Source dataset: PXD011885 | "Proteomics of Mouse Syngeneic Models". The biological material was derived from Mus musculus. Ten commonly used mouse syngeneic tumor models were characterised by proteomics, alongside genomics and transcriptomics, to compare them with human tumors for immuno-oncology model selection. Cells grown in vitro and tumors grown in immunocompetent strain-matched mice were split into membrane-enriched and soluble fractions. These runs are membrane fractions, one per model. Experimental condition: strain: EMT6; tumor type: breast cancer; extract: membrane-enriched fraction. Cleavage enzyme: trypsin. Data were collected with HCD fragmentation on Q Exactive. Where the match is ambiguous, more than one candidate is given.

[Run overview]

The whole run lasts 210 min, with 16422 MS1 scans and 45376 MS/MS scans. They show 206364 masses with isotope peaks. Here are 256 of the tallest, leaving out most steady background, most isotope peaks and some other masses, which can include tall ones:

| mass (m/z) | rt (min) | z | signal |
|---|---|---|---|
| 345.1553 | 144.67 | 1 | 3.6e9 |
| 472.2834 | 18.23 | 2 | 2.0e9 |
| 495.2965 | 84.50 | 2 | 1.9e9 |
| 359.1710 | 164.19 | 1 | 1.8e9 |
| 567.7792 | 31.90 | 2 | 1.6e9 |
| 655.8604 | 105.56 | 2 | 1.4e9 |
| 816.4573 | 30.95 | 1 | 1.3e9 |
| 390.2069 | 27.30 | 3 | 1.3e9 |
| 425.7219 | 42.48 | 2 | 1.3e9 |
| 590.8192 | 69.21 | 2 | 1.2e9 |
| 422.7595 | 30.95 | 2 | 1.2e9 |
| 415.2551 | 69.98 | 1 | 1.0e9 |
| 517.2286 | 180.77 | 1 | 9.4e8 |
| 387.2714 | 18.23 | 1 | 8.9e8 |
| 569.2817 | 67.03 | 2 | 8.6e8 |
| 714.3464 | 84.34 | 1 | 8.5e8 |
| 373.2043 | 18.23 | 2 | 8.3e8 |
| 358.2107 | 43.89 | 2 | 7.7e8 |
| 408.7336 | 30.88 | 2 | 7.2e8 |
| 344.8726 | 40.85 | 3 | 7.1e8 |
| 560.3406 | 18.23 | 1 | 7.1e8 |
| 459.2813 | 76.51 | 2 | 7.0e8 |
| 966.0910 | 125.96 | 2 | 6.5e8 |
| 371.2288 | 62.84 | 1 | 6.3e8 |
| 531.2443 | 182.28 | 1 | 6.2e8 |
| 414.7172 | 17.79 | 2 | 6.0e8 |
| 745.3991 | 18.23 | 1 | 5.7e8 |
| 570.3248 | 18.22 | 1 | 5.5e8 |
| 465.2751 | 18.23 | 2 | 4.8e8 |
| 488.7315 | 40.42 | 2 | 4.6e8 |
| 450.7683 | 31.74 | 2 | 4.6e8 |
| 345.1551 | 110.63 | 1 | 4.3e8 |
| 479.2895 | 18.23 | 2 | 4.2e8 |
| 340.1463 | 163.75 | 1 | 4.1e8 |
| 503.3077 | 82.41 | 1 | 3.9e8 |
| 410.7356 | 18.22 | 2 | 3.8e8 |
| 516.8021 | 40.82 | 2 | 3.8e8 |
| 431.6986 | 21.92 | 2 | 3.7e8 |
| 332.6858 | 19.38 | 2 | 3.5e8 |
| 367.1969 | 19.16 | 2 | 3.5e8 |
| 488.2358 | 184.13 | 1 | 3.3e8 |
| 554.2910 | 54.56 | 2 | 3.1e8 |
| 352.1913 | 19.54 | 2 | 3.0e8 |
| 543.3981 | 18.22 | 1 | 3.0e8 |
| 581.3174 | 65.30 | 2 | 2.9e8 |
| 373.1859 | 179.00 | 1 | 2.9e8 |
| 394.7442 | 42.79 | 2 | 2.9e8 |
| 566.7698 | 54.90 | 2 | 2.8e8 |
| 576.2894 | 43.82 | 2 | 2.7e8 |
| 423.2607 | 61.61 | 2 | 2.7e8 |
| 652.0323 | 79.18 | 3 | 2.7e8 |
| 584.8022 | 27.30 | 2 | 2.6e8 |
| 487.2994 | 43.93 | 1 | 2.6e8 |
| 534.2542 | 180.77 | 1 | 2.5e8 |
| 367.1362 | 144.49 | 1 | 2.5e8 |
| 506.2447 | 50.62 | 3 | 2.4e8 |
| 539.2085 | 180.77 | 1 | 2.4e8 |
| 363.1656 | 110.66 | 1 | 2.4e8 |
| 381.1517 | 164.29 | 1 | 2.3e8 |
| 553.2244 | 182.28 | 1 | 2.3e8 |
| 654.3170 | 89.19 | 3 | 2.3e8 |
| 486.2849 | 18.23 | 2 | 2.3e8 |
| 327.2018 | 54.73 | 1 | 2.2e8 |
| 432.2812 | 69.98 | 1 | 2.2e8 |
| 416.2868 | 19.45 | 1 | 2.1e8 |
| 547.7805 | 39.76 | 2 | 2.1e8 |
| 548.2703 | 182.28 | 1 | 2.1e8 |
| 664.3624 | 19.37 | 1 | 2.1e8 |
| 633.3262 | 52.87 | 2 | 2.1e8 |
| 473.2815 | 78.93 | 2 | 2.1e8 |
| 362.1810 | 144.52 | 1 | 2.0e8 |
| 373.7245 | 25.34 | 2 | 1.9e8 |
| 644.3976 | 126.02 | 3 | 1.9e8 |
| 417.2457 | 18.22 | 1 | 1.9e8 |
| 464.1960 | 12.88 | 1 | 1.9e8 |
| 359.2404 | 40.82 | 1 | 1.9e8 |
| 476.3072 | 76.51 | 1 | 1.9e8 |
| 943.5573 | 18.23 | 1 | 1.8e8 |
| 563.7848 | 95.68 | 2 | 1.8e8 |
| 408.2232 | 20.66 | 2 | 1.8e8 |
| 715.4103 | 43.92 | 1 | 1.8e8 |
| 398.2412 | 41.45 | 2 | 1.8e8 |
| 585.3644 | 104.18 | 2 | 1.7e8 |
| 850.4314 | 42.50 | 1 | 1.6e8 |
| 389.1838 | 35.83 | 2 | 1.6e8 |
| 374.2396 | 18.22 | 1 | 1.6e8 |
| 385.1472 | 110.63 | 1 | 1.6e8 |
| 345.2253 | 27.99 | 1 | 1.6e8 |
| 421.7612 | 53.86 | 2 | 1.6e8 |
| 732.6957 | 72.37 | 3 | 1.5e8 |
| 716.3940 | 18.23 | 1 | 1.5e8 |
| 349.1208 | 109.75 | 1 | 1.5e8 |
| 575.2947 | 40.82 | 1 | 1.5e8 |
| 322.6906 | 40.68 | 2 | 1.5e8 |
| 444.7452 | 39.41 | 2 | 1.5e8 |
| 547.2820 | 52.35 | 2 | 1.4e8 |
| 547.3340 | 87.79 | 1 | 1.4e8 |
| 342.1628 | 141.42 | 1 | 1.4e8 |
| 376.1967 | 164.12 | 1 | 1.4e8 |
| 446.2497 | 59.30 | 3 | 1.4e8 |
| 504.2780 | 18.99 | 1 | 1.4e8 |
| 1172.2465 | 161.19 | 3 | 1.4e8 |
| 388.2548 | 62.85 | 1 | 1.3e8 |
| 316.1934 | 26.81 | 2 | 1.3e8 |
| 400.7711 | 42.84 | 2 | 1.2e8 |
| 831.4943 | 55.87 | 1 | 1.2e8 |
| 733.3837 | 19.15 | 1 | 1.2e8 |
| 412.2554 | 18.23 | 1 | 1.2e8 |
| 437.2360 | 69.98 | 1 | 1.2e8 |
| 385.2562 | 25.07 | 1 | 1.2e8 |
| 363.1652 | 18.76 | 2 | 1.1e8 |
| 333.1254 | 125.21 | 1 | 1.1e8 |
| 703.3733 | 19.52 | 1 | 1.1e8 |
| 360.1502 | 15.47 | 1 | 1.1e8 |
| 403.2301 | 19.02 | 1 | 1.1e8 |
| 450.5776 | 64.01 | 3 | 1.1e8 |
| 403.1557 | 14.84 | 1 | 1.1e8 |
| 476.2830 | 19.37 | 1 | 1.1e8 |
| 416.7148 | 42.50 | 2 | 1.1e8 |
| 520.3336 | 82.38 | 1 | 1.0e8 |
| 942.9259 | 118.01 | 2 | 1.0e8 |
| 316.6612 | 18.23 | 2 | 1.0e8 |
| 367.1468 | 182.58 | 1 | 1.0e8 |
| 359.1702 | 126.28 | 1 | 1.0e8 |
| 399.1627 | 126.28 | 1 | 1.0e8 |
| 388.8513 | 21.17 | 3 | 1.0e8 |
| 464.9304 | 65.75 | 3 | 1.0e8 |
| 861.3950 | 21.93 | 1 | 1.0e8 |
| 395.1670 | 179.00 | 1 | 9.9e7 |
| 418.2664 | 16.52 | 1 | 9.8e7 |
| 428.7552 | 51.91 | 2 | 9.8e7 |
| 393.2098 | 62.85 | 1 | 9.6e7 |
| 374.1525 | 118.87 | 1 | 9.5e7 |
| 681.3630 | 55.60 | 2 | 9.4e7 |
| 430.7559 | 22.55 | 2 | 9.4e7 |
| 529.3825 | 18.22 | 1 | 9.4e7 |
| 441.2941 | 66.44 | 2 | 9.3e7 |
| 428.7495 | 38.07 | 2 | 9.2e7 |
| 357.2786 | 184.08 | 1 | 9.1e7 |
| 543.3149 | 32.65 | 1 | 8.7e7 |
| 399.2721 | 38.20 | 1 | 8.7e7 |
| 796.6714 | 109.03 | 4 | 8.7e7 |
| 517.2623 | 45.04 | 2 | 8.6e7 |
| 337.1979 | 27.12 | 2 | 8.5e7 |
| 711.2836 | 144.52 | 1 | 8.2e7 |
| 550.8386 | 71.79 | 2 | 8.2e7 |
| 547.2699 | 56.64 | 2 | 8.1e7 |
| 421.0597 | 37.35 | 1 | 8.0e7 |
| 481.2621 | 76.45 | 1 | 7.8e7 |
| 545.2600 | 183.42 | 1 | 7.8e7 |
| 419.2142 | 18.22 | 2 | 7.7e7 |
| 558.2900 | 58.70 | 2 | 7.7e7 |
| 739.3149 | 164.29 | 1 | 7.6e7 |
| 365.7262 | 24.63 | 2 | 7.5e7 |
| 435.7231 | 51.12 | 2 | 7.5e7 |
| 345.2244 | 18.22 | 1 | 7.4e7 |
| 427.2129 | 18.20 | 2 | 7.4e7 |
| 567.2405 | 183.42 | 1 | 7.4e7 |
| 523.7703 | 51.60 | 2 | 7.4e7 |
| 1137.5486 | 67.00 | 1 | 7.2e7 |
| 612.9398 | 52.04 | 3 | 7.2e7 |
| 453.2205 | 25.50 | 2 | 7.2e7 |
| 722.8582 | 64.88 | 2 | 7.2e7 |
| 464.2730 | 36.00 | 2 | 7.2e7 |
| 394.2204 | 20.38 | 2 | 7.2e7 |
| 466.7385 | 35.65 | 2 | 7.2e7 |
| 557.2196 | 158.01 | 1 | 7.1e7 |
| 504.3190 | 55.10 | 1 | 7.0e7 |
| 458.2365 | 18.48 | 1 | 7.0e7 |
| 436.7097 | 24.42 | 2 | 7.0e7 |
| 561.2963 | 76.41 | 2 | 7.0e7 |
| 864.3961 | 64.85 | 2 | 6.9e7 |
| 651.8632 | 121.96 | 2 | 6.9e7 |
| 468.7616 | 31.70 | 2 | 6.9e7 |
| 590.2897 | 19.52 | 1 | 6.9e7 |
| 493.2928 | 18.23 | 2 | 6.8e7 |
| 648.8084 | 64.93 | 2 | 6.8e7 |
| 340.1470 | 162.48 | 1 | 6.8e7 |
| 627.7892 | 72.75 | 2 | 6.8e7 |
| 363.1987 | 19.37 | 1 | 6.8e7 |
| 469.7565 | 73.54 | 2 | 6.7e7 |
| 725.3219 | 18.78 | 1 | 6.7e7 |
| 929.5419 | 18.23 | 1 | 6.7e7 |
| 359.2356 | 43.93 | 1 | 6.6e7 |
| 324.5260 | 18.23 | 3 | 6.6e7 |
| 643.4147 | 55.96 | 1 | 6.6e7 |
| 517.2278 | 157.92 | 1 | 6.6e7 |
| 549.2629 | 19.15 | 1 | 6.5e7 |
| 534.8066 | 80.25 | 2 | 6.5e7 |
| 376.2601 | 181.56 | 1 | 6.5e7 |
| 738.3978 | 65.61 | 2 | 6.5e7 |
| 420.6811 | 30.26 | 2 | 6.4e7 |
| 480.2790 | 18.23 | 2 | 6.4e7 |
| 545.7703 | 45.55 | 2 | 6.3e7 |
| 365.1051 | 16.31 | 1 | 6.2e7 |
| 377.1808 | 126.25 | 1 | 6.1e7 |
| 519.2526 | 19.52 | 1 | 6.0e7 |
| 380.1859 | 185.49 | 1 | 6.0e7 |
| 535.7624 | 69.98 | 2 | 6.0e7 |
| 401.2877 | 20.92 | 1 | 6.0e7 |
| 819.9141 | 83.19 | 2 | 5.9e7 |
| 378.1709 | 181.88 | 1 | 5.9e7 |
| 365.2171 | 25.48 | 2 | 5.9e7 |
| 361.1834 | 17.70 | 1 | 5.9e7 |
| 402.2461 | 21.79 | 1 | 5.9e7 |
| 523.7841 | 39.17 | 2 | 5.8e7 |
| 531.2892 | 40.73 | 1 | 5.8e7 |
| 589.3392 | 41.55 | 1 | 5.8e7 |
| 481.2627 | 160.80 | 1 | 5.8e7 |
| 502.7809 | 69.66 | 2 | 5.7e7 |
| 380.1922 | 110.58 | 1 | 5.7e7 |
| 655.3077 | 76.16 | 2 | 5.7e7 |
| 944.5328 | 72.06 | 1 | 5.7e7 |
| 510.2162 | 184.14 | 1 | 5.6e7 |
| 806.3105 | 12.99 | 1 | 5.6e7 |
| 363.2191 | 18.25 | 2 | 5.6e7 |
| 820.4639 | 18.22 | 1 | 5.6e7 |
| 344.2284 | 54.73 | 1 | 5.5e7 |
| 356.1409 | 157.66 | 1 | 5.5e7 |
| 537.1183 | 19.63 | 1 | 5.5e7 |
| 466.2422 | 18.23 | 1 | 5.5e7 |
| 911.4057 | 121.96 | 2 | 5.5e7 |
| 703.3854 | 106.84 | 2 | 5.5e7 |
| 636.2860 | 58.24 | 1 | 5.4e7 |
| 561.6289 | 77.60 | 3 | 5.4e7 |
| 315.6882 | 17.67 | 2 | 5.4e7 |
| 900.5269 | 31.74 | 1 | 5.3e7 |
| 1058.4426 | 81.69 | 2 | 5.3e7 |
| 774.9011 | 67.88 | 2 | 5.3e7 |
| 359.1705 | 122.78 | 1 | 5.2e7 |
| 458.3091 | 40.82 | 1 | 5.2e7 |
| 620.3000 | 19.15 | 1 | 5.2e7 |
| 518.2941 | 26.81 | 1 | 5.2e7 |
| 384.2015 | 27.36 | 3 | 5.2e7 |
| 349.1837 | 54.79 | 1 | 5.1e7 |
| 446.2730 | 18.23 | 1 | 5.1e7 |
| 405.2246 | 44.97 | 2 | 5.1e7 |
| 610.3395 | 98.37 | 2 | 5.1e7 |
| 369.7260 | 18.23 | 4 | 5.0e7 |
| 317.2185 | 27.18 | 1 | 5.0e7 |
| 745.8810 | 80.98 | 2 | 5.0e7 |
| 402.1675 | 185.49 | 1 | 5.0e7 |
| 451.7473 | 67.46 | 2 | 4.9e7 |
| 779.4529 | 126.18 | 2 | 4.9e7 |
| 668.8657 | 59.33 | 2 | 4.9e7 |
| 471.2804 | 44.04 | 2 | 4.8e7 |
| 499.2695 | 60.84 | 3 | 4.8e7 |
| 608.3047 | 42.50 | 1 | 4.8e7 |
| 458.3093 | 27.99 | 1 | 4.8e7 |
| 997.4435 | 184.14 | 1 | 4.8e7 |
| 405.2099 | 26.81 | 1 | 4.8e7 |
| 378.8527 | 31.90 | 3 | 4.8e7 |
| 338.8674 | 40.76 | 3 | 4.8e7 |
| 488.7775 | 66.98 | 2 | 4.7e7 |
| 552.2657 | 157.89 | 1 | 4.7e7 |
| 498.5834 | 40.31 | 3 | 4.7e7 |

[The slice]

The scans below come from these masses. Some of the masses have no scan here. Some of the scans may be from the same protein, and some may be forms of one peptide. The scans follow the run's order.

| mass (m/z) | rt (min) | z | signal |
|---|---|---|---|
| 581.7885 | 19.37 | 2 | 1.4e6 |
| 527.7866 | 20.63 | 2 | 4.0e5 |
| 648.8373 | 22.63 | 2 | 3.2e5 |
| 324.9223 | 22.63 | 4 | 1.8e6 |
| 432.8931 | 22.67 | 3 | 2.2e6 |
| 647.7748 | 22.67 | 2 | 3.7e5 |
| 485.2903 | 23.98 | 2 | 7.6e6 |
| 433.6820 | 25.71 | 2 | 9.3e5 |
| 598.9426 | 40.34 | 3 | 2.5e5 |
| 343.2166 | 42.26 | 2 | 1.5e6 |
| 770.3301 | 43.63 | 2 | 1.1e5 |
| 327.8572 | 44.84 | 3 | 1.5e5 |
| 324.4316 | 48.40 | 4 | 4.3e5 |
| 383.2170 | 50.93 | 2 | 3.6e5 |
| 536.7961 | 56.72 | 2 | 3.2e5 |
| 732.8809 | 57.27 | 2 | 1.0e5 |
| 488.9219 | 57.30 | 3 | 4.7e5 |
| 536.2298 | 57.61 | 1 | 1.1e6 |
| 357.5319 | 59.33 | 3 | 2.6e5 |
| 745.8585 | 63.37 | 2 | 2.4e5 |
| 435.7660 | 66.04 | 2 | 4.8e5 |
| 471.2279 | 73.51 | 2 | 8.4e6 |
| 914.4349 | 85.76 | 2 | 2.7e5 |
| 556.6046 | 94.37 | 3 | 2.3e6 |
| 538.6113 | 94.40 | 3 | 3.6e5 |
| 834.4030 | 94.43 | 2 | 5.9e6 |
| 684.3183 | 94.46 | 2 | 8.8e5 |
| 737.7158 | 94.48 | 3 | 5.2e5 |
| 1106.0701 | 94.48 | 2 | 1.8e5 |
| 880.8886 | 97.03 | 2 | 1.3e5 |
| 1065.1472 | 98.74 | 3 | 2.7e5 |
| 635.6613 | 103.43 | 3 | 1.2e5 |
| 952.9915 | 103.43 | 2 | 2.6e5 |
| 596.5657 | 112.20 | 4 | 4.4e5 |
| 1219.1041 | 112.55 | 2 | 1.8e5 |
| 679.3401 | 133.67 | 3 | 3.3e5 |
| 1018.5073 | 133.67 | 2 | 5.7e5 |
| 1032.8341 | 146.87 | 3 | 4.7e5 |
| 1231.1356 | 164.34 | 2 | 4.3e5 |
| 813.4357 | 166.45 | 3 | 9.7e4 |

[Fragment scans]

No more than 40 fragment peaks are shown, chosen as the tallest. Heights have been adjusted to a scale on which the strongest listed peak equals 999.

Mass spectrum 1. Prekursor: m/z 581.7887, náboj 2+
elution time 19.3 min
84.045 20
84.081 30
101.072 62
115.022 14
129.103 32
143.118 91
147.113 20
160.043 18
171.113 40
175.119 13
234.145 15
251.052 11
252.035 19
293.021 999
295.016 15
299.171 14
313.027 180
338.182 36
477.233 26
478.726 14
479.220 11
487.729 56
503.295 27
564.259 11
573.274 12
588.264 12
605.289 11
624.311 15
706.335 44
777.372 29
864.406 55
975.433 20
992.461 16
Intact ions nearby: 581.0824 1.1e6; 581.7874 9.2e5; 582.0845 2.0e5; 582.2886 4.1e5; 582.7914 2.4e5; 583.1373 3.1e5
Peaks accounted for: 84.05: immonium Q-NH3, 84.08: immonium K-NH3, 101.07: immonium Q, 129.10: y1-H2O+, 143.12: a2+, 147.11: y1+, 171.11: b2+, 234.15: y2+, 299.17: b3+, 477.23: y4+, 487.73: y9-H2O++, 573.27: prec-NH3++, 588.26: y5-NH3+, 605.29: y5+, 706.34: y6+, 777.37: y7+, 864.41: y8+, 975.43: y9-NH3+, 992.46: y9+
Peptide call: AVQSATQDQSK, probability 99%
Source protein: a variant or close relative of RNA-binding protein 28 (Rbm28, Q8CGC6)

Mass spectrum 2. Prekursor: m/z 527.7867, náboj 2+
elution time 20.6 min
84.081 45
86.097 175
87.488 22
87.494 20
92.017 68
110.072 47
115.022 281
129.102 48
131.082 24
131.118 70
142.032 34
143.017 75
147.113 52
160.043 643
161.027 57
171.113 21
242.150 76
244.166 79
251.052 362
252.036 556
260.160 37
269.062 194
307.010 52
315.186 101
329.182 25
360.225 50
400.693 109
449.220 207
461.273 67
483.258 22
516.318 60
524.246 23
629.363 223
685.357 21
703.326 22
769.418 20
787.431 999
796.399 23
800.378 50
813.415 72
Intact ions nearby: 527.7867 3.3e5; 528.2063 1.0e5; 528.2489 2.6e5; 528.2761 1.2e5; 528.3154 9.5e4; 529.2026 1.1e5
Peaks accounted for: 84.08: immonium K-NH3, 86.10: immonium L/I, 129.10: y1-H2O+, 147.11: y1+, 242.15: b2+, 244.17: y2+, 685.36: y6+, 796.40: y7-NH3+, 813.42: y7+
Peptide call: LQQQQANPK, probability 90%
Source protein: URB2 ribosome biogenesis 2 homolog (S. cerevisiae) (Urb2, E9Q7L1)

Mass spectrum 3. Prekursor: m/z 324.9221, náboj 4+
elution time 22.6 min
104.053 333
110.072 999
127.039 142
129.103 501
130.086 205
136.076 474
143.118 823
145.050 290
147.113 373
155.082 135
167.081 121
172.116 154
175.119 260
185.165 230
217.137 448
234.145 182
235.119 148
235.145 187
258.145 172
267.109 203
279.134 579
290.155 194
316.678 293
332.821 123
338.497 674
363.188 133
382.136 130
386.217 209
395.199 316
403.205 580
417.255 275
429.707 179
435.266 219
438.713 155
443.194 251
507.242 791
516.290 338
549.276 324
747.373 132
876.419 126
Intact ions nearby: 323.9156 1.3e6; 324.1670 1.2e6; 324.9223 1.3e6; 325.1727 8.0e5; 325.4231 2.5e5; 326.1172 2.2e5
Peaks accounted for: 110.07: immonium H, 129.10: y1-H2O+, 130.09: y1-NH3+, 143.12: a2+, 147.11: y1+, 267.11: internal HE, 316.68: y5++, 338.50: y8+++, 382.14: internal HED, 395.20: y10+++, 417.26: y3+, 429.71: y7-H2O++, 438.71: y7++, 507.24: y8++, 747.37: y6+, 876.42: y7+
Peptide call: LGIHEDSQNRK, probability 99%
Source protein: Heat shock protein HSP 90-alpha (Hsp90aa1, P07901)

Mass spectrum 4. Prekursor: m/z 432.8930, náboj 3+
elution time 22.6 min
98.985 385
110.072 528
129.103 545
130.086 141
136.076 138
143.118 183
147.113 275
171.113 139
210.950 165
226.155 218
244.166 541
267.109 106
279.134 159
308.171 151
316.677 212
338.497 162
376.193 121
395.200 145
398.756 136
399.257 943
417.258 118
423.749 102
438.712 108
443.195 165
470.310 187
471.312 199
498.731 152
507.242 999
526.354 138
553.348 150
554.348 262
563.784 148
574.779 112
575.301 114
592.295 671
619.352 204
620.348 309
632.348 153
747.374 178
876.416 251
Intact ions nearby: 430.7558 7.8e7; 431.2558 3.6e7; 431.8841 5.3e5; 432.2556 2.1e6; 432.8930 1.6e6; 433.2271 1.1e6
Same neutral mass as scan 3, in a different charge state and at about the same time. Shared peaks include that scan's y3+, y5++, y6+, y7+, y7++, y8++, y8+++ and y10+++.
Peaks accounted for: 110.07: immonium H, 129.10: y1-H2O+, 130.09: y1-NH3+, 143.12: a2+, 147.11: y1+, 171.11: b2+, 267.11: internal HE, 308.17: internal GIH, 316.68: y5++, 338.50: y8+++, 376.19: y9+++, 395.20: y10+++, 417.26: y3+, 438.71: y7++, 498.73: y8-NH3++, 507.24: y8++, 563.78: y9++, 592.30: y10++, 632.35: y5+, 747.37: y6+, 876.42: y7+
Peptide call: LGIHEDSQNRK, probability 99%
Source protein: Heat shock protein HSP 90-alpha (Hsp90aa1, P07901)

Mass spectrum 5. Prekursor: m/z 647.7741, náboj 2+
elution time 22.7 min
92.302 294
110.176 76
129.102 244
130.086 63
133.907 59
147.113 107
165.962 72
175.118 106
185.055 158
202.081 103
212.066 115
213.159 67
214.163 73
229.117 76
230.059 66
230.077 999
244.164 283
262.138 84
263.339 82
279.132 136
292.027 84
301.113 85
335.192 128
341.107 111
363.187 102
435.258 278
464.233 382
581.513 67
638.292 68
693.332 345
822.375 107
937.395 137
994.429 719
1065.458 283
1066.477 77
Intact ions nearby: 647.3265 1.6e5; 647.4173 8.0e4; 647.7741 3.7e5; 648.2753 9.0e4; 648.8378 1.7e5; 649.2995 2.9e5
Peaks accounted for: 129.10: y1-H2O+, 130.09: y1-NH3+, 147.11: y1+, 202.08: a2+, 212.07: b2-H2O+, 230.08: b2+, 262.14: y2+, 301.11: b3+, 341.11: b4-NH3+, 363.19: y3+, 464.23: y4+, 693.33: y6+, 822.38: y7+, 937.40: y8+, 994.43: y9+, 1065.46: y10+
Peptide call: DNAGDETQTTDK, probability 99%
Source protein: Podoplanin (Pdpn, Q62011)

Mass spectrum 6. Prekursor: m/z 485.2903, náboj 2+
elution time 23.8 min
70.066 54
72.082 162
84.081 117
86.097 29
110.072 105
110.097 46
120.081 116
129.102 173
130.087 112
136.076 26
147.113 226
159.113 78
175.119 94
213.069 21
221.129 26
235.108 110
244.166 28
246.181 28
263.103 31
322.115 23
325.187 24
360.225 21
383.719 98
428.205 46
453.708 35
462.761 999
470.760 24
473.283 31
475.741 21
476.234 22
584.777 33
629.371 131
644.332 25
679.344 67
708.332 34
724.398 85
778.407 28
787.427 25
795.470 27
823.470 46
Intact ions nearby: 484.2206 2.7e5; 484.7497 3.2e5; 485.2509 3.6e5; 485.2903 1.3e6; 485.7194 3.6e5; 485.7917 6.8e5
Peaks accounted for: -
Peptide call: no reliable match

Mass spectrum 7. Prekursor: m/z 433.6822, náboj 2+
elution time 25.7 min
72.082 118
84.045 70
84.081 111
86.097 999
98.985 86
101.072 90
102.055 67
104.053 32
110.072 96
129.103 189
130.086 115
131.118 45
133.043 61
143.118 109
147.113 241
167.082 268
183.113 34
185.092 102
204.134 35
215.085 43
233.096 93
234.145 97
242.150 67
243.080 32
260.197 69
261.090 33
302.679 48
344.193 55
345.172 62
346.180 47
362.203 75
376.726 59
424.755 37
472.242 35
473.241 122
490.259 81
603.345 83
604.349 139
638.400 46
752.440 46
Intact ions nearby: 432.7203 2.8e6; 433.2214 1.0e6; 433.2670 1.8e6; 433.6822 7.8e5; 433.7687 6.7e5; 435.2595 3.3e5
Peaks accounted for: 84.05: immonium E-H2O, 84.08: immonium K-NH3, 86.10: immonium L/I, 102.06: immonium E, 129.10: y1-H2O+, 130.09: y1-NH3+, 133.04: a1+, 147.11: y1+, 260.20: y2+, 472.24: y4-H2O+, 490.26: y4+
Peptide call: C(+57.02)SEDDLK, probability 95%
Source protein: RNA-binding protein 28 (Rbm28, Q8CGC6)

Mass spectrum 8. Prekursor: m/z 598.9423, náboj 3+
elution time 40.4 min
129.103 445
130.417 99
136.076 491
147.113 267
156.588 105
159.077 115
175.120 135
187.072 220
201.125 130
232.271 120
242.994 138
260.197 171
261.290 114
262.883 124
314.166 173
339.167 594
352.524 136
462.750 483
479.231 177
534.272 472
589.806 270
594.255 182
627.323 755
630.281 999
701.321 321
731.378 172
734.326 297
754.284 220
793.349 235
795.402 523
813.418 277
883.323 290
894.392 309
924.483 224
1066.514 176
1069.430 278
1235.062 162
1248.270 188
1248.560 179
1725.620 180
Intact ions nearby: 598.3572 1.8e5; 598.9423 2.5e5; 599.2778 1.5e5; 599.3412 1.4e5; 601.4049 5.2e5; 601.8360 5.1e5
Peaks accounted for: 129.10: y1-H2O+, 147.11: y1+, 314.17: b5++, 479.23: y4+, 594.26: y5+, 627.32: b5+, 754.28: y6+, 795.40: b7-H2O+, 813.42: b7+, 883.32: y7+, 1069.43: y9+
Peptide call: VRENQVSVEC(+57.02)DATC(+57.02)K, probability 99%
Source protein: Nuclear transcription factor, X-box binding-like 1 (Nfxl1, E9Q8I7)

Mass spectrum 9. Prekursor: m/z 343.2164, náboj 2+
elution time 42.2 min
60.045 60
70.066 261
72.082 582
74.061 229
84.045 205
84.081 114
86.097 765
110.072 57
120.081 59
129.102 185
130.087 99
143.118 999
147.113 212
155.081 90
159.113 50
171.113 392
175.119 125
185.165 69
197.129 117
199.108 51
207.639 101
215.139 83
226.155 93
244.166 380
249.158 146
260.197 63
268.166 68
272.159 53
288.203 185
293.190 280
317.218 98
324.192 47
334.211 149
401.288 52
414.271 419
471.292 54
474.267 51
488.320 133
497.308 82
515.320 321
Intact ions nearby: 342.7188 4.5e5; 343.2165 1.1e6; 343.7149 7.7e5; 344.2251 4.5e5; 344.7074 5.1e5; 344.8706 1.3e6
Peaks accounted for: 70.07: immonium P, 74.06: immonium T, 84.08: immonium K-NH3, 86.10: immonium L/I, 129.10: y1-H2O+, 130.09: y1-NH3+, 143.12: a2+, 147.11: y1+, 155.08: internal PG, 171.11: b2+, 197.13: internal LT-H2O, 199.11: internal TP, 207.64: y4++, 215.14: internal LT, 244.17: a3+, 249.16: y5-H2O++, 260.20: y2+, 268.17: internal PGL, 272.16: b3+, 317.22: y3+, 334.21: prec-H2O++, 414.27: y4+, 497.31: y5-H2O+, 515.32: y5+
Peptide call: GLTPGLK, probability 98%
Source protein: Long-chain-fatty-acid--CoA ligase 5 (Acsl5, Q8JZR0)

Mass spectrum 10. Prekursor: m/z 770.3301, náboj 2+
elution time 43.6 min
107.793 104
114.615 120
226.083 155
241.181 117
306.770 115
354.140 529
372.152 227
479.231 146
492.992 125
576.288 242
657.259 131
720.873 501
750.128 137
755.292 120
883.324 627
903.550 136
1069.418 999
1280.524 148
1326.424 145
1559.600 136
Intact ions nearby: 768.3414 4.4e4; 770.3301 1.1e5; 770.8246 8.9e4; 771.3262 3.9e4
Compared with scan 8, this peptide measures about 255.16 Da lighter. The peaks in common include scan 8's y4+, y7+ and y9+.
Peaks accounted for: 226.08: b2-H2O+, 354.14: b3-H2O+, 372.15: b3+, 479.23: y4+, 883.32: y7+, 1069.42: y9+
Peptide call: ENQVSVEC(+57.02)DATC(+57.02)K, probability 90%
Source protein: Nuclear transcription factor, X-box binding-like 1 (Nfxl1, E9Q8I7)

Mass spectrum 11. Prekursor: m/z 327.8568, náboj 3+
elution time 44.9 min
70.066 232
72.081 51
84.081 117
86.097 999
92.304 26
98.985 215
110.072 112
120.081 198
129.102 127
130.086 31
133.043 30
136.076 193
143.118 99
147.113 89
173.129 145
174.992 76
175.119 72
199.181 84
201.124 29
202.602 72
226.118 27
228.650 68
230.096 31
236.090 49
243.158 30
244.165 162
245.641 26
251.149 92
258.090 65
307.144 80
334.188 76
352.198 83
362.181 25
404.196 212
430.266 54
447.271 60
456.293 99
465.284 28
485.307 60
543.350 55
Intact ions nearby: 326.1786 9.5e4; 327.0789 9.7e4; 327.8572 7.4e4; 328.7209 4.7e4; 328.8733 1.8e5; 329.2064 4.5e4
Peaks accounted for: 70.07: immonium P, 84.08: immonium K-NH3, 86.10: immonium L/I, 110.07: immonium H, 129.10: y1-H2O+, 130.09: y1-NH3+, 133.04: immonium C(cam), 147.11: y1+, 202.60: y3++, 230.10: internal PC(+57.02)-CO, 251.15: b2+, 258.09: internal PC(+57.02), 307.14: y2+, 334.19: b3-H2O+, 352.20: b3+, 404.20: y3+, 447.27: b4-H2O+, 465.28: b4+
Peptide call: LHTLIPC(+57.02)K, probability 99%
Source protein: Mitofusin-1 (Mfn1, Q811U4)

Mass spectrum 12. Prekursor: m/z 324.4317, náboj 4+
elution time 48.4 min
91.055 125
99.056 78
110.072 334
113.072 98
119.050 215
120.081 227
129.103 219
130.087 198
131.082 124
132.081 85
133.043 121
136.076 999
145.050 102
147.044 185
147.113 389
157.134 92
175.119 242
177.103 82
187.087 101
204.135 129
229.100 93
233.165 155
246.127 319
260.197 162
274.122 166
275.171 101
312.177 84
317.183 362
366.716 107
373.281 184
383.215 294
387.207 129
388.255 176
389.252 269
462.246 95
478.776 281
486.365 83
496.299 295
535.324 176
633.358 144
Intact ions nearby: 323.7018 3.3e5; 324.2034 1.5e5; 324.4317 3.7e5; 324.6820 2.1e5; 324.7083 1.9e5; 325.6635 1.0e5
Peaks accounted for: 110.07: immonium H, 136.08: immonium Y, 175.12: y1+, 312.18: y2+, 317.18: y5++, 366.72: y6++, 383.22: y3+, 478.78: y8-NH3++, 496.30: y4+, 633.36: y5+
Peptide call: YGTQLVHLAHR, probability 99%
Source protein: DNA replication licensing factor MCM7 (Mcm7, Q61881)

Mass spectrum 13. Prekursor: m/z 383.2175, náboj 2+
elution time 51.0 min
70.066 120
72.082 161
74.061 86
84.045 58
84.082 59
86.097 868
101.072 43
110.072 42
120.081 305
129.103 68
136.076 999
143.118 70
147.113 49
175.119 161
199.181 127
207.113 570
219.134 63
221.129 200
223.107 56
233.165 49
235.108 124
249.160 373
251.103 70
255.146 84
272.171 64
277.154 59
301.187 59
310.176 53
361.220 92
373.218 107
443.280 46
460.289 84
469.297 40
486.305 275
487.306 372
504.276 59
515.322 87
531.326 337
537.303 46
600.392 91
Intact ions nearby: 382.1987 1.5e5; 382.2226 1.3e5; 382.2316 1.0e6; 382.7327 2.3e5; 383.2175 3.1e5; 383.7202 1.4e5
Peaks accounted for: 72.08: immonium V, 120.08: immonium F, 175.12: y1+, 207.11: a2+, 235.11: b2+, 361.22: y3+, 460.29: y4+, 531.33: y5+
Peptide call: SFAVSVR, probability 95%
Source protein: Dolichyl pyrophosphate Man9GlcNAc2 alpha-1,3-glucosyltransferase (Alg6, Q3TAE8)

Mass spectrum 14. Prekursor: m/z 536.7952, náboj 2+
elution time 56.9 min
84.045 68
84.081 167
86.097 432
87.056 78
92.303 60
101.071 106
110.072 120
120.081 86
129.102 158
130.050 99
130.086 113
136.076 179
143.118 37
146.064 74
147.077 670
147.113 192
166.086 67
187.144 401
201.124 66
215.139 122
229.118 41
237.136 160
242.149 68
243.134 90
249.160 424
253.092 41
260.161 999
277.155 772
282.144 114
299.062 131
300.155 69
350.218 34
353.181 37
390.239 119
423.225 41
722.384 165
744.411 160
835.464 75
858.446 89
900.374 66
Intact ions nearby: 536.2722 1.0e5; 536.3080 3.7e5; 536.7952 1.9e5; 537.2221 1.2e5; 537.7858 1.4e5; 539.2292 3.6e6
Peaks accounted for: 84.05: immonium Q-NH3, 84.08: immonium K-NH3, 86.10: immonium L/I, 87.06: immonium N, 101.07: immonium Q, 129.10: y1-H2O+, 130.09: y1-NH3+, 147.11: y1+, 187.14: a2+, 215.14: b2+, 744.41: y6+, 858.45: y7+
Peptide call: TLNPQMLQK, probability 90%
Source protein: Protein SDA1 homolog (Sdad1, Q80UZ2)

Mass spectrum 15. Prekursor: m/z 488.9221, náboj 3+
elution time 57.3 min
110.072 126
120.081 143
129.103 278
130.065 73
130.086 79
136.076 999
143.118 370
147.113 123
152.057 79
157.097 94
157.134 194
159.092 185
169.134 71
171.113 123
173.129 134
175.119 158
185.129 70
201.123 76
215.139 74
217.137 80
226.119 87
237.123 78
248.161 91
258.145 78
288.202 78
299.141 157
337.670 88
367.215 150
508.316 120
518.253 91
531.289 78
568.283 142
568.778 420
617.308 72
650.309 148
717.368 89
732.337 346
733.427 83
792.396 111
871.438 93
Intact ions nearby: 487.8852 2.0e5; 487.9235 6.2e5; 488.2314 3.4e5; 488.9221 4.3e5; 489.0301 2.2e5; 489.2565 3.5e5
Peaks accounted for: 120.08: immonium F, 129.10: y1-H2O+, 130.09: y1-NH3+, 136.08: immonium Y, 147.11: y1+, 248.16: y2+, 367.22: y6++, 508.32: y4+, 617.31: b6+, 732.34: b7+, 733.43: y6+
Peptide call: KGPNGYDPQFITK, probability 90%
Source protein: Putative helicase MOV-10 (Mov10, P23249)

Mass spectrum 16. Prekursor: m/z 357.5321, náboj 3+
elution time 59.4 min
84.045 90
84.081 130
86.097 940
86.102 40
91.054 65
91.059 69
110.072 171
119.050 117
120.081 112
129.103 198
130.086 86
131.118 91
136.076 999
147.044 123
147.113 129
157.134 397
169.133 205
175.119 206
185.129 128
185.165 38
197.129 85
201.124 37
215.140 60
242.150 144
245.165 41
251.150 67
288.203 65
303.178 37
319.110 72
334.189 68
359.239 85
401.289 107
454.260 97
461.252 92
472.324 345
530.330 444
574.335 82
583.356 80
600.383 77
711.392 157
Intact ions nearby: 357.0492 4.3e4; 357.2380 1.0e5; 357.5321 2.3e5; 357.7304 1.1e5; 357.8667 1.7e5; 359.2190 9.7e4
Peaks accounted for: 84.05: immonium Q-NH3, 84.08: immonium K-NH3, 86.10: immonium L/I, 110.07: immonium H, 129.10: y1-H2O+, 130.09: y1-NH3+, 136.08: immonium Y, 147.11: y1+, 169.13: internal PV-CO, 197.13: internal PV, 251.15: internal HL, 303.18: y7+++, 334.19: internal PVH, 454.26: y7++, 461.25: y3+, 574.34: y4+, 711.39: y5+
Peptide call: YPVHLWQK, probability 99%
Source protein: Large ribosomal subunit protein bL28m (Mrpl28, Q9D1B9)

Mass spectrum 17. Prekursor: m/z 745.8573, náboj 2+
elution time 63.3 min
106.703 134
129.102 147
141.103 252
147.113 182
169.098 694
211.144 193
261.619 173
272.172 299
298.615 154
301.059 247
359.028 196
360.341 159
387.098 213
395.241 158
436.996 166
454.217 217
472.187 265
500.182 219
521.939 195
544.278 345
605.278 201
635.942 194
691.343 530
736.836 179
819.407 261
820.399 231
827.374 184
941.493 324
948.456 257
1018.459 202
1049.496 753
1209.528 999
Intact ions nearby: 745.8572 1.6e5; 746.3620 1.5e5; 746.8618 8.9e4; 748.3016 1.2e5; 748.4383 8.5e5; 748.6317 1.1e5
Peaks accounted for: 141.10: a2+, 169.10: b2+, 211.14: internal PL, 272.17: y2+, 544.28: y6+, 605.28: y11++, 691.34: y7+, 819.41: y8+, 948.46: y9+, 1049.50: y10+, 1209.53: y11+
Peptide call: APLC(+57.02)TEQFGSGAPR, probability 99%
Source protein: RUS family member 1 (Rusf1, Q91W34)

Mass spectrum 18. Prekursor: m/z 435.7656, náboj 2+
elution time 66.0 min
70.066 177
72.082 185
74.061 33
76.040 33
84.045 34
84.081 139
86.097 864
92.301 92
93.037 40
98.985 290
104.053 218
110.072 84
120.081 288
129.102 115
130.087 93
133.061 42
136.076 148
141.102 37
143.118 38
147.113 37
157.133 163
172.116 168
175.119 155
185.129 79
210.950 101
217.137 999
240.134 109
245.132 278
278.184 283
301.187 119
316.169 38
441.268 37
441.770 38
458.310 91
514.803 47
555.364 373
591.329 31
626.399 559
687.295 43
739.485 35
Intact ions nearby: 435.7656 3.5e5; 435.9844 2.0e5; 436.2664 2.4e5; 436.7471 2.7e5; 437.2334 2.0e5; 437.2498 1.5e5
Peaks accounted for: 70.07: immonium P, 72.08: immonium V, 86.10: immonium L/I, 104.05: immonium M, 157.13: internal IA-CO, 175.12: y1+, 185.13: internal IA, 217.14: a2+, 240.13: internal APA, 245.13: b2+, 278.18: y5++, 316.17: b3+, 458.31: y4+, 555.36: y5+, 626.40: y6+, 739.49: y7+
Peptide call: MIAPAVLR, probability 98%
Source protein: Cytochrome c oxidase assembly protein COX16 homolog, mitochondrial (Cox16, Q9CR63)

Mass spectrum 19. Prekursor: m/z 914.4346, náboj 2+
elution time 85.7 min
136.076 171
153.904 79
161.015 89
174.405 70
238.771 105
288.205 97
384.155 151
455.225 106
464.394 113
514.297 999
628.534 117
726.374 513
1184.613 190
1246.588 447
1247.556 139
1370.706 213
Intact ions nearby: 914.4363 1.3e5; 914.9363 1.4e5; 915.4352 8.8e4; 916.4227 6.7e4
Peaks accounted for: 136.08: immonium Y, 288.21: y2+, 384.16: internal GYY, 514.30: y4+, 726.37: y6+, 1246.59: y10+
Peptide call: VGYYVNNEYPDPELR, probability 90%
Source protein: Histone chaperone ASF1B (Asf1b, Q9DAP7)

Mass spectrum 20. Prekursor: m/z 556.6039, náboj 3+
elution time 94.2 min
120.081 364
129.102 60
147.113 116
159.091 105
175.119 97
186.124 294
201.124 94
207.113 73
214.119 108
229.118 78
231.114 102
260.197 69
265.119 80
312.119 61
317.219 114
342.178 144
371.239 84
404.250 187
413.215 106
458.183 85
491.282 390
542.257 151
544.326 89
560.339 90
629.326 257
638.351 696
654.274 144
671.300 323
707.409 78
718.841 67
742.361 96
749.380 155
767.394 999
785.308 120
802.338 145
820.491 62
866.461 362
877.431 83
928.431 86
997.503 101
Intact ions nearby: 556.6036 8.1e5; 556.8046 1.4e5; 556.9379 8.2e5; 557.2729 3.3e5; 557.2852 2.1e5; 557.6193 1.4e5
Peaks accounted for: 120.08: immonium F, 129.10: y1-H2O+, 147.11: y1+, 186.12: a2+, 201.12: internal VE-CO, 214.12: b2+, 229.12: internal VE, 260.20: y2+, 317.22: y3+, 342.18: b3+, 404.25: y4+, 413.22: b4+, 491.28: y5+, 542.26: b5+, 638.35: y6+, 654.27: b6-NH3+, 671.30: b6+, 718.84: y13-H2O++, 749.38: y7-H2O+, 767.39: y7+, 785.31: b7-NH3+, 802.34: b7+, 866.46: y8+, 997.50: y9+
Peptide call: NVQAEEMVEFSSGLK, probability 99%
Source protein: ATP synthase F(1) complex subunit alpha, mitochondrial (Atp5f1a, Q03265)

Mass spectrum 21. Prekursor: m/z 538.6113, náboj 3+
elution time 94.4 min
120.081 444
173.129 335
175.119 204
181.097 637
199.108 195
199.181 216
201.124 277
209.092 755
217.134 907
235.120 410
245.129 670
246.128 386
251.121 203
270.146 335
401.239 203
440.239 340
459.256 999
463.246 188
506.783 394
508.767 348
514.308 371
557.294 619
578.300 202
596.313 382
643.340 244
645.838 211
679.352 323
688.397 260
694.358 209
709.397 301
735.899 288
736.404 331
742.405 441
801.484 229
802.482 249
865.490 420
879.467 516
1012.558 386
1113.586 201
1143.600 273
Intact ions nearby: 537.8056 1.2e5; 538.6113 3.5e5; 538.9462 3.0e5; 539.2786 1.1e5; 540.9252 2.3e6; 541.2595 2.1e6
Peaks accounted for: 120.08: immonium F, 199.11: a2+, 209.09: b2-H2O+, 459.26: y4+, 463.25: y12+++, 506.78: y9++, 578.30: y5-H2O+, 596.31: y5+, 645.84: y11++, 694.36: y12++, 709.40: y6+, 865.49: y8+, 1012.56: y9+, 1143.60: y10+
Peptide call: EPPFMFGVLHPNTK, probability 99%
Source protein: Adipocyte plasma membrane-associated protein (Apmap, Q9D7N9)

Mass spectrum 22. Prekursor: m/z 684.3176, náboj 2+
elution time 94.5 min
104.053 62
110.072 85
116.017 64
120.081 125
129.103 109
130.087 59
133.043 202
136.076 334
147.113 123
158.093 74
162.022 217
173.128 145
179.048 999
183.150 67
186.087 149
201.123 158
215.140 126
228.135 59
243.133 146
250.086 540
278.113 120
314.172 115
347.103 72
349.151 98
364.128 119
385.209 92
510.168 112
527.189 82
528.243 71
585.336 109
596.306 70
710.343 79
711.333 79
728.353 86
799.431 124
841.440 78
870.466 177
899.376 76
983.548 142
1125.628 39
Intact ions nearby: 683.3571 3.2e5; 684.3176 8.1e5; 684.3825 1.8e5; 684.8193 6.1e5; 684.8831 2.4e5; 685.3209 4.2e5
Peaks accounted for: 133.04: immonium C(cam), 136.08: immonium Y, 158.09: internal GQ-CO, 173.13: a2+, 179.05: y1+, 186.09: internal GQ, 201.12: b2+, 228.14: internal NI, 250.09: y2+, 278.11: internal YN, 347.10: y3-NH3+, 349.15: internal YNA, 364.13: y3+, 510.17: y4-NH3+, 527.19: y4+, 596.31: b6-H2O+, 710.34: b7-H2O+, 711.33: b7-NH3+, 728.35: b7+, 841.44: b8+
Peptide call: LSLDGQNIYNAC(+57.02), probability 99%
Source protein: Polypyrimidine tract-binding protein 1 (Ptbp1, P17225)

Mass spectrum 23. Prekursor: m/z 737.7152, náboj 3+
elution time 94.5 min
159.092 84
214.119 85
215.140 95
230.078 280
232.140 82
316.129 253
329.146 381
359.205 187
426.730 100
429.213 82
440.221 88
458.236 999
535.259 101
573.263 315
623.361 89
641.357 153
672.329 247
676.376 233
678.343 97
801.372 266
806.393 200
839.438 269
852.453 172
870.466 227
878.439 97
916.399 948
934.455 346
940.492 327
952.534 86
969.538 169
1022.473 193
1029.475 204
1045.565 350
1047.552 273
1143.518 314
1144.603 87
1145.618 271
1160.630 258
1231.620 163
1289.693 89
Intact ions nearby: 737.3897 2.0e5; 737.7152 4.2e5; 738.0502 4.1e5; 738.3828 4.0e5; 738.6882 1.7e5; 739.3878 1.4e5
Peaks accounted for: 214.12: internal VN, 232.14: y2+, 440.22: y4-H2O+, 458.24: y4+, 573.26: y5+, 641.36: b6+, 672.33: y6+, 801.37: y7+, 852.45: b9-H2O+, 870.47: b9+, 916.40: y8+, 969.54: b10+, 1029.48: y9+, 1143.52: y10+
Peptide call: LAQQTVATGVVNIDEVDPEGR, probability 99%
Source protein: Lamin-B2 (Lmnb2, P21619)

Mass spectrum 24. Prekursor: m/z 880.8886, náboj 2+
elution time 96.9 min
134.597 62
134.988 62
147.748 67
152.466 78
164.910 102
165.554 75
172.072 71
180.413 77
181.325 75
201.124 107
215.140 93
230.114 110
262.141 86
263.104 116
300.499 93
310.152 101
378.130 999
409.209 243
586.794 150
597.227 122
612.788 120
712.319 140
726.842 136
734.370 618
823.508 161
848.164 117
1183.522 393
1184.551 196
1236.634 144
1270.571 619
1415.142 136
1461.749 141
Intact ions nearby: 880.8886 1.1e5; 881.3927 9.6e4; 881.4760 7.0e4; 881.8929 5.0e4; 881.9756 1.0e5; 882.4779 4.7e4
Peaks accounted for: 201.12: internal LS, 262.14: y2+, 263.10: b2+, 378.13: b3+, 409.21: y3+, 734.37: y6+, 1183.52: y10+, 1270.57: y11+
Peptide call: FDDLSGDYNPEVFDK, probability 99%
Source protein: rRNA biogenesis protein RRP36 (Rrp36, A0A3B2WB30)

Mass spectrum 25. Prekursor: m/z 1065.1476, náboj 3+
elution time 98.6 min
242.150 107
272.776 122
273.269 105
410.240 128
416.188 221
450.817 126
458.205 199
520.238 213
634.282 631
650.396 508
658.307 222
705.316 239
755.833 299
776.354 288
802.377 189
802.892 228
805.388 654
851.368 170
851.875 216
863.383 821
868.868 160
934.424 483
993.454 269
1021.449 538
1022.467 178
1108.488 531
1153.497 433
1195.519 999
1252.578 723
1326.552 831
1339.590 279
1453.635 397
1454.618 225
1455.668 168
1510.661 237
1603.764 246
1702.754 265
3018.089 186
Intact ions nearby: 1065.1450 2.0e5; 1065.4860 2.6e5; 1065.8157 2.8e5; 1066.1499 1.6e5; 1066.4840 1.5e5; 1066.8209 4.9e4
Peaks accounted for: 416.19: b4+, 520.24: y5+, 634.28: y6+, 658.31: b6+, 705.32: y7+, 755.83: b14++, 776.35: y8+, 805.39: b7+, 863.38: y9+, 934.42: y10+, 993.45: b9+, 1021.45: y11+, 1108.49: y12+, 1153.50: b10+, 1195.52: y13+, 1252.58: b11+, 1326.55: y14+, 1339.59: b12+, 1453.64: b13+, 1510.66: b14+
Peptide call: RGSDELFSTC(+57.02)VSNGPFIMSSSASAANGNDSK, probability 99%
Source protein: Polypyrimidine tract-binding protein 1 (Ptbp1, P17225)

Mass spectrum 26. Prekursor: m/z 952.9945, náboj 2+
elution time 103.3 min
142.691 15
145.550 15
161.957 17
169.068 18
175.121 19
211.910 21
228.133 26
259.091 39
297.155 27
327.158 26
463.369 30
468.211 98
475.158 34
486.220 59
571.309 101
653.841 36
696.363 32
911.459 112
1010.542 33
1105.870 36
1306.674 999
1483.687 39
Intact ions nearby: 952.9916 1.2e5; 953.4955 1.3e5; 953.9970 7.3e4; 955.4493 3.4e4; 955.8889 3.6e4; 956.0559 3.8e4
Peaks accounted for: 175.12: y1+, 228.13: internal QV, 259.09: b2+, 297.16: internal PAQ, 468.21: b5-H2O+, 486.22: b5+, 653.84: y13++, 696.36: b7+, 911.46: y9+, 1010.54: y10+, 1306.67: y13+
Peptide call: EELGGIPAQVSGASFSSLR, probability 90%
Source protein: Tapasin-related protein (Tapbpl, Q8VD31)

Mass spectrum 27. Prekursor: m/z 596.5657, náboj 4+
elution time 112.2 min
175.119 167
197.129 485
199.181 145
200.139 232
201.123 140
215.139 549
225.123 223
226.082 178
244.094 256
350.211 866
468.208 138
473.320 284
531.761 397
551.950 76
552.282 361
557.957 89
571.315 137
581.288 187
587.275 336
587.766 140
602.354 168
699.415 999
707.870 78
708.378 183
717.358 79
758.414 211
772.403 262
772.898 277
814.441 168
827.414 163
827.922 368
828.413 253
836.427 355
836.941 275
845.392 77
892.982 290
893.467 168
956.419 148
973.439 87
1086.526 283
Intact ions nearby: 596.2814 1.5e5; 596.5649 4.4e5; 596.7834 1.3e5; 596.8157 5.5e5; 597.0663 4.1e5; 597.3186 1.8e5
Peaks accounted for: 200.14: y3-NH3++, 215.14: a2+, 225.12: b2-H2O+, 226.08: internal EN-H2O, 244.09: internal EN, 350.21: y6++, 468.21: b4-H2O+, 473.32: y4+, 557.96: y14+++, 581.29: b5-H2O+, 699.42: y6+, 772.40: y13++, 814.44: y7+, 827.92: y14-NH3++, 836.43: y14++, 892.98: y15++
Peptide call: ELENIIQETEKELDPEGLRK, probability 90%
Source protein: Protein OS-9 (Os9, Q8K2C7)

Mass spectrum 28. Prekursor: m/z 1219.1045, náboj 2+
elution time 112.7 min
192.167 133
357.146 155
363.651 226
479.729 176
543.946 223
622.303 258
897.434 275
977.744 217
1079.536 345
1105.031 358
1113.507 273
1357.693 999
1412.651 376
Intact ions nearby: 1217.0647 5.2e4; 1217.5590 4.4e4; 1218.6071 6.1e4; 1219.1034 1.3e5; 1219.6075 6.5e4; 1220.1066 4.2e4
Peaks accounted for: 622.30: y6+, 897.43: y8+, 1105.03: y21++, 1113.51: y10+, 1412.65: y13+
Peptide call: QVPVLDDGSLEGITDFQGSTETK as its M+1 isotope, probability 60%
Source protein: Tapasin-related protein (Tapbpl, Q8VD31), if the peptide is right

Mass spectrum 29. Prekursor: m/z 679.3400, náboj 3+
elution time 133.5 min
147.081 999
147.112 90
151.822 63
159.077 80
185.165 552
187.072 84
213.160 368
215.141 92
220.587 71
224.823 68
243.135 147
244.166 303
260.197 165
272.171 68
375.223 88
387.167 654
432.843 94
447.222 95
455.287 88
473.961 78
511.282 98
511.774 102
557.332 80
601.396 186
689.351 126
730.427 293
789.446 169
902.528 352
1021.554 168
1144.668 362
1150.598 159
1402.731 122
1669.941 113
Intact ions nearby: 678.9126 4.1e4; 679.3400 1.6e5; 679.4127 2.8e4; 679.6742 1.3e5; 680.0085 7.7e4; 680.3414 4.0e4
Peaks accounted for: 147.11: y1+, 159.08: a2+, 187.07: b2+, 260.20: y2+, 375.22: y3+, 455.29: internal LLDI, 511.28: y8++, 601.40: y5+, 730.43: y6+, 1021.55: y8+, 1150.60: y9+
Peptide call: DAMQQQLAEYQELLDIK, probability 99%
Source protein: Lamin-B2 (Lmnb2, P21619)

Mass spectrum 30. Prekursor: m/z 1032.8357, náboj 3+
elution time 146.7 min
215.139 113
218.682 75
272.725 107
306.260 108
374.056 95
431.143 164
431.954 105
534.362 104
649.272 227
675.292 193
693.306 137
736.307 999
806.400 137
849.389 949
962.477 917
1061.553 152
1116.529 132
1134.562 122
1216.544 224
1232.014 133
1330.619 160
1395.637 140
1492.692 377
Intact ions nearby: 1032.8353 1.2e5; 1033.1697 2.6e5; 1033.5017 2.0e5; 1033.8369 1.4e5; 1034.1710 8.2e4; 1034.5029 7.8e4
Peaks accounted for: 215.14: b2+, 649.27: y5+, 675.29: b6-H2O+, 693.31: b6+, 736.31: y6+, 806.40: b7+, 849.39: y7+, 962.48: y8+, 1061.55: y9+, 1134.56: b10+, 1492.69: y13+
Peptide call: TLYDAELSQLQQDVTDTNVILSMDNNR, probability 90%
Source protein: Keratin, type II cytoskeletal 2 epidermal (Krt2, Q3TTY5) (or a close relative), a common contaminant

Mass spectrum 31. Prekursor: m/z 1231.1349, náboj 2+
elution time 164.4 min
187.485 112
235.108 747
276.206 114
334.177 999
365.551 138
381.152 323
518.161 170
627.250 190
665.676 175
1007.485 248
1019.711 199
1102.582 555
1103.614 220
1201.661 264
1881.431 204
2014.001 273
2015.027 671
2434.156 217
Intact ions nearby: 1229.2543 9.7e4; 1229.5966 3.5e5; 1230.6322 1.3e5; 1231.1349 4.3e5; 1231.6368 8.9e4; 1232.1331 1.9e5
Peaks accounted for: 235.11: b2+, 334.18: b3+, 1007.49: y18++, 1102.58: y10+, 1201.66: y11+, 2014.00: y18+
Peptide call: SFVIPEAEAEWVGLTLEEALEK as its M+1 isotope, probability 60%
Source protein: Large ribosomal subunit protein bL28m (Mrpl28, Q9D1B9), if the peptide is right

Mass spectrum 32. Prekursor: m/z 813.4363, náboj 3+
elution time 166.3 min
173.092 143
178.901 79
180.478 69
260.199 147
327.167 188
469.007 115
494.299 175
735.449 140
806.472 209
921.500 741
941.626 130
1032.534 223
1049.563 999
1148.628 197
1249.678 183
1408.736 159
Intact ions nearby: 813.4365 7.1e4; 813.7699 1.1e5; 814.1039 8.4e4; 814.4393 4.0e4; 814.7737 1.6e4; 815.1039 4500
Peaks accounted for: 173.09: b2+, 260.20: y2+, 327.17: b4-H2O+, 494.30: y4+, 735.45: y6+, 806.47: y7+, 921.50: y8+, 1032.53: y9-NH3+, 1049.56: y9+, 1148.63: y10+, 1249.68: y11+
Peptide call: TATALFESPLSATVQDALQSFLK, probability 90%
Source protein: Regulator of microtubule dynamics protein 3 (Rmdn3, Q3UJU9)

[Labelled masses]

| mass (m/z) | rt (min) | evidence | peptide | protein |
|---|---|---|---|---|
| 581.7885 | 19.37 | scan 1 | AVQSATQDQSK | a variant or close relative of Rbm28 |
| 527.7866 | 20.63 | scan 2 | LQQQQANPK | Urb2 |
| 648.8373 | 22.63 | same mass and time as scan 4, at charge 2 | LGIHEDSQNRK | Hsp90aa1 |
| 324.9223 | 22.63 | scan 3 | LGIHEDSQNRK | Hsp90aa1 |
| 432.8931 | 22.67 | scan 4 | LGIHEDSQNRK | Hsp90aa1 |
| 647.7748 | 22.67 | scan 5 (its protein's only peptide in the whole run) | DNAGDETQTTDK | Pdpn (rests on one peptide) |
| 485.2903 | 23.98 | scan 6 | not assigned | - |
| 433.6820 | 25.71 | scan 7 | C(+57.02)SEDDLK | Rbm28 |
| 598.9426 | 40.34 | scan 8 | VRENQVSVEC(+57.02)DATC(+57.02)K | Nfxl1 |
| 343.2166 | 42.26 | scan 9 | GLTPGLK | Acsl5 |
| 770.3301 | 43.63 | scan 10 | ENQVSVEC(+57.02)DATC(+57.02)K | Nfxl1 |
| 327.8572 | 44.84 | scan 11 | LHTLIPC(+57.02)K | Mfn1 |
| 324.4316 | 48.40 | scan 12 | YGTQLVHLAHR | Mcm7 |
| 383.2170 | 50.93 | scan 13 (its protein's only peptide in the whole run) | SFAVSVR | Alg6 (rests on one peptide) |
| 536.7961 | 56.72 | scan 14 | TLNPQMLQK | Sdad1 |
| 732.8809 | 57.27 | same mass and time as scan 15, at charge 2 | KGPNGYDPQFITK | Mov10 |
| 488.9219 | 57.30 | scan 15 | KGPNGYDPQFITK | Mov10 |
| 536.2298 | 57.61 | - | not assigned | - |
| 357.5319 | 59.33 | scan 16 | YPVHLWQK | Mrpl28 |
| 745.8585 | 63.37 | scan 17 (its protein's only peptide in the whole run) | APLC(+57.02)TEQFGSGAPR | Rusf1 (rests on one peptide) |
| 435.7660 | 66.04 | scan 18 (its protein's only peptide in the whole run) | MIAPAVLR | Cox16 (rests on one peptide) |
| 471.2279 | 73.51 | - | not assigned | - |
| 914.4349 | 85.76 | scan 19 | VGYYVNNEYPDPELR | Asf1b |
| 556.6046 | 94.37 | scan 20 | NVQAEEMVEFSSGLK | Atp5f1a |
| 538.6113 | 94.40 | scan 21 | EPPFMFGVLHPNTK | Apmap |
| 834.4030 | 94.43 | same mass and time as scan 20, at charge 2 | NVQAEEMVEFSSGLK | Atp5f1a |
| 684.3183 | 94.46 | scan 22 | LSLDGQNIYNAC(+57.02) | Ptbp1 |
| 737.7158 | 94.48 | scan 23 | LAQQTVATGVVNIDEVDPEGR | Lmnb2 |
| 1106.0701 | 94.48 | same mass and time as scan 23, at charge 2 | LAQQTVATGVVNIDEVDPEGR | Lmnb2 |
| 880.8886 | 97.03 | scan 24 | FDDLSGDYNPEVFDK | Rrp36 |
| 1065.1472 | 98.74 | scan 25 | RGSDELFSTC(+57.02)VSNGPFIMSSSASAANGNDSK | Ptbp1 |
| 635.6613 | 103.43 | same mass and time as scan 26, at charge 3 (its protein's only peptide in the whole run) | EELGGIPAQVSGASFSSLR | Tapbpl (rests on one peptide) |
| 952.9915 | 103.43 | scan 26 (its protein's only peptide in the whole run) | EELGGIPAQVSGASFSSLR | Tapbpl (rests on one peptide) |
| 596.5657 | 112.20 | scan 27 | ELENIIQETEKELDPEGLRK | Os9 |
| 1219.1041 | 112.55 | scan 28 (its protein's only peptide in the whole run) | QVPVLDDGSLEGITDFQGSTETK as its M+1 isotope (uncertain) | Tapbpl, if the peptide is right (rests on one peptide) |
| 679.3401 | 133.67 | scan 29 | DAMQQQLAEYQELLDIK | Lmnb2 |
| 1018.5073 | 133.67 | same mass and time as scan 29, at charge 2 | DAMQQQLAEYQELLDIK | Lmnb2 |
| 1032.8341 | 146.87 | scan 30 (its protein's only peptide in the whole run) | TLYDAELSQLQQDVTDTNVILSMDNNR | Krt2 (or a close relative), a contaminant (rests on one peptide) |
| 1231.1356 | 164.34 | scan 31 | SFVIPEAEAEWVGLTLEEALEK as its M+1 isotope (uncertain) | Mrpl28, if the peptide is right |
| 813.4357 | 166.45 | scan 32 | TATALFESPLSATVQDALQSFLK | Rmdn3 |

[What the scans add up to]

- Scans 1 and 7: 2 peptides of RNA-binding protein 28 (Rbm28, Q8CGC6) or of its close relatives.
- Scans 8 and 10: 2 peptides of Nuclear transcription factor, X-box binding-like 1 (Nfxl1, E9Q8I7). These scans cover residues 821-835 of its 918 residues.
- Scans 22 and 25: 2 peptides of Polypyrimidine tract-binding protein 1 (Ptbp1, P17225). These scans cover residues 14-44 and 238-249 of its 555 residues.
- Scans 23 and 29: 2 peptides of Lamin-B2 (Lmnb2, P21619). These scans cover residues 343-359 and 440-460 of its 596 residues.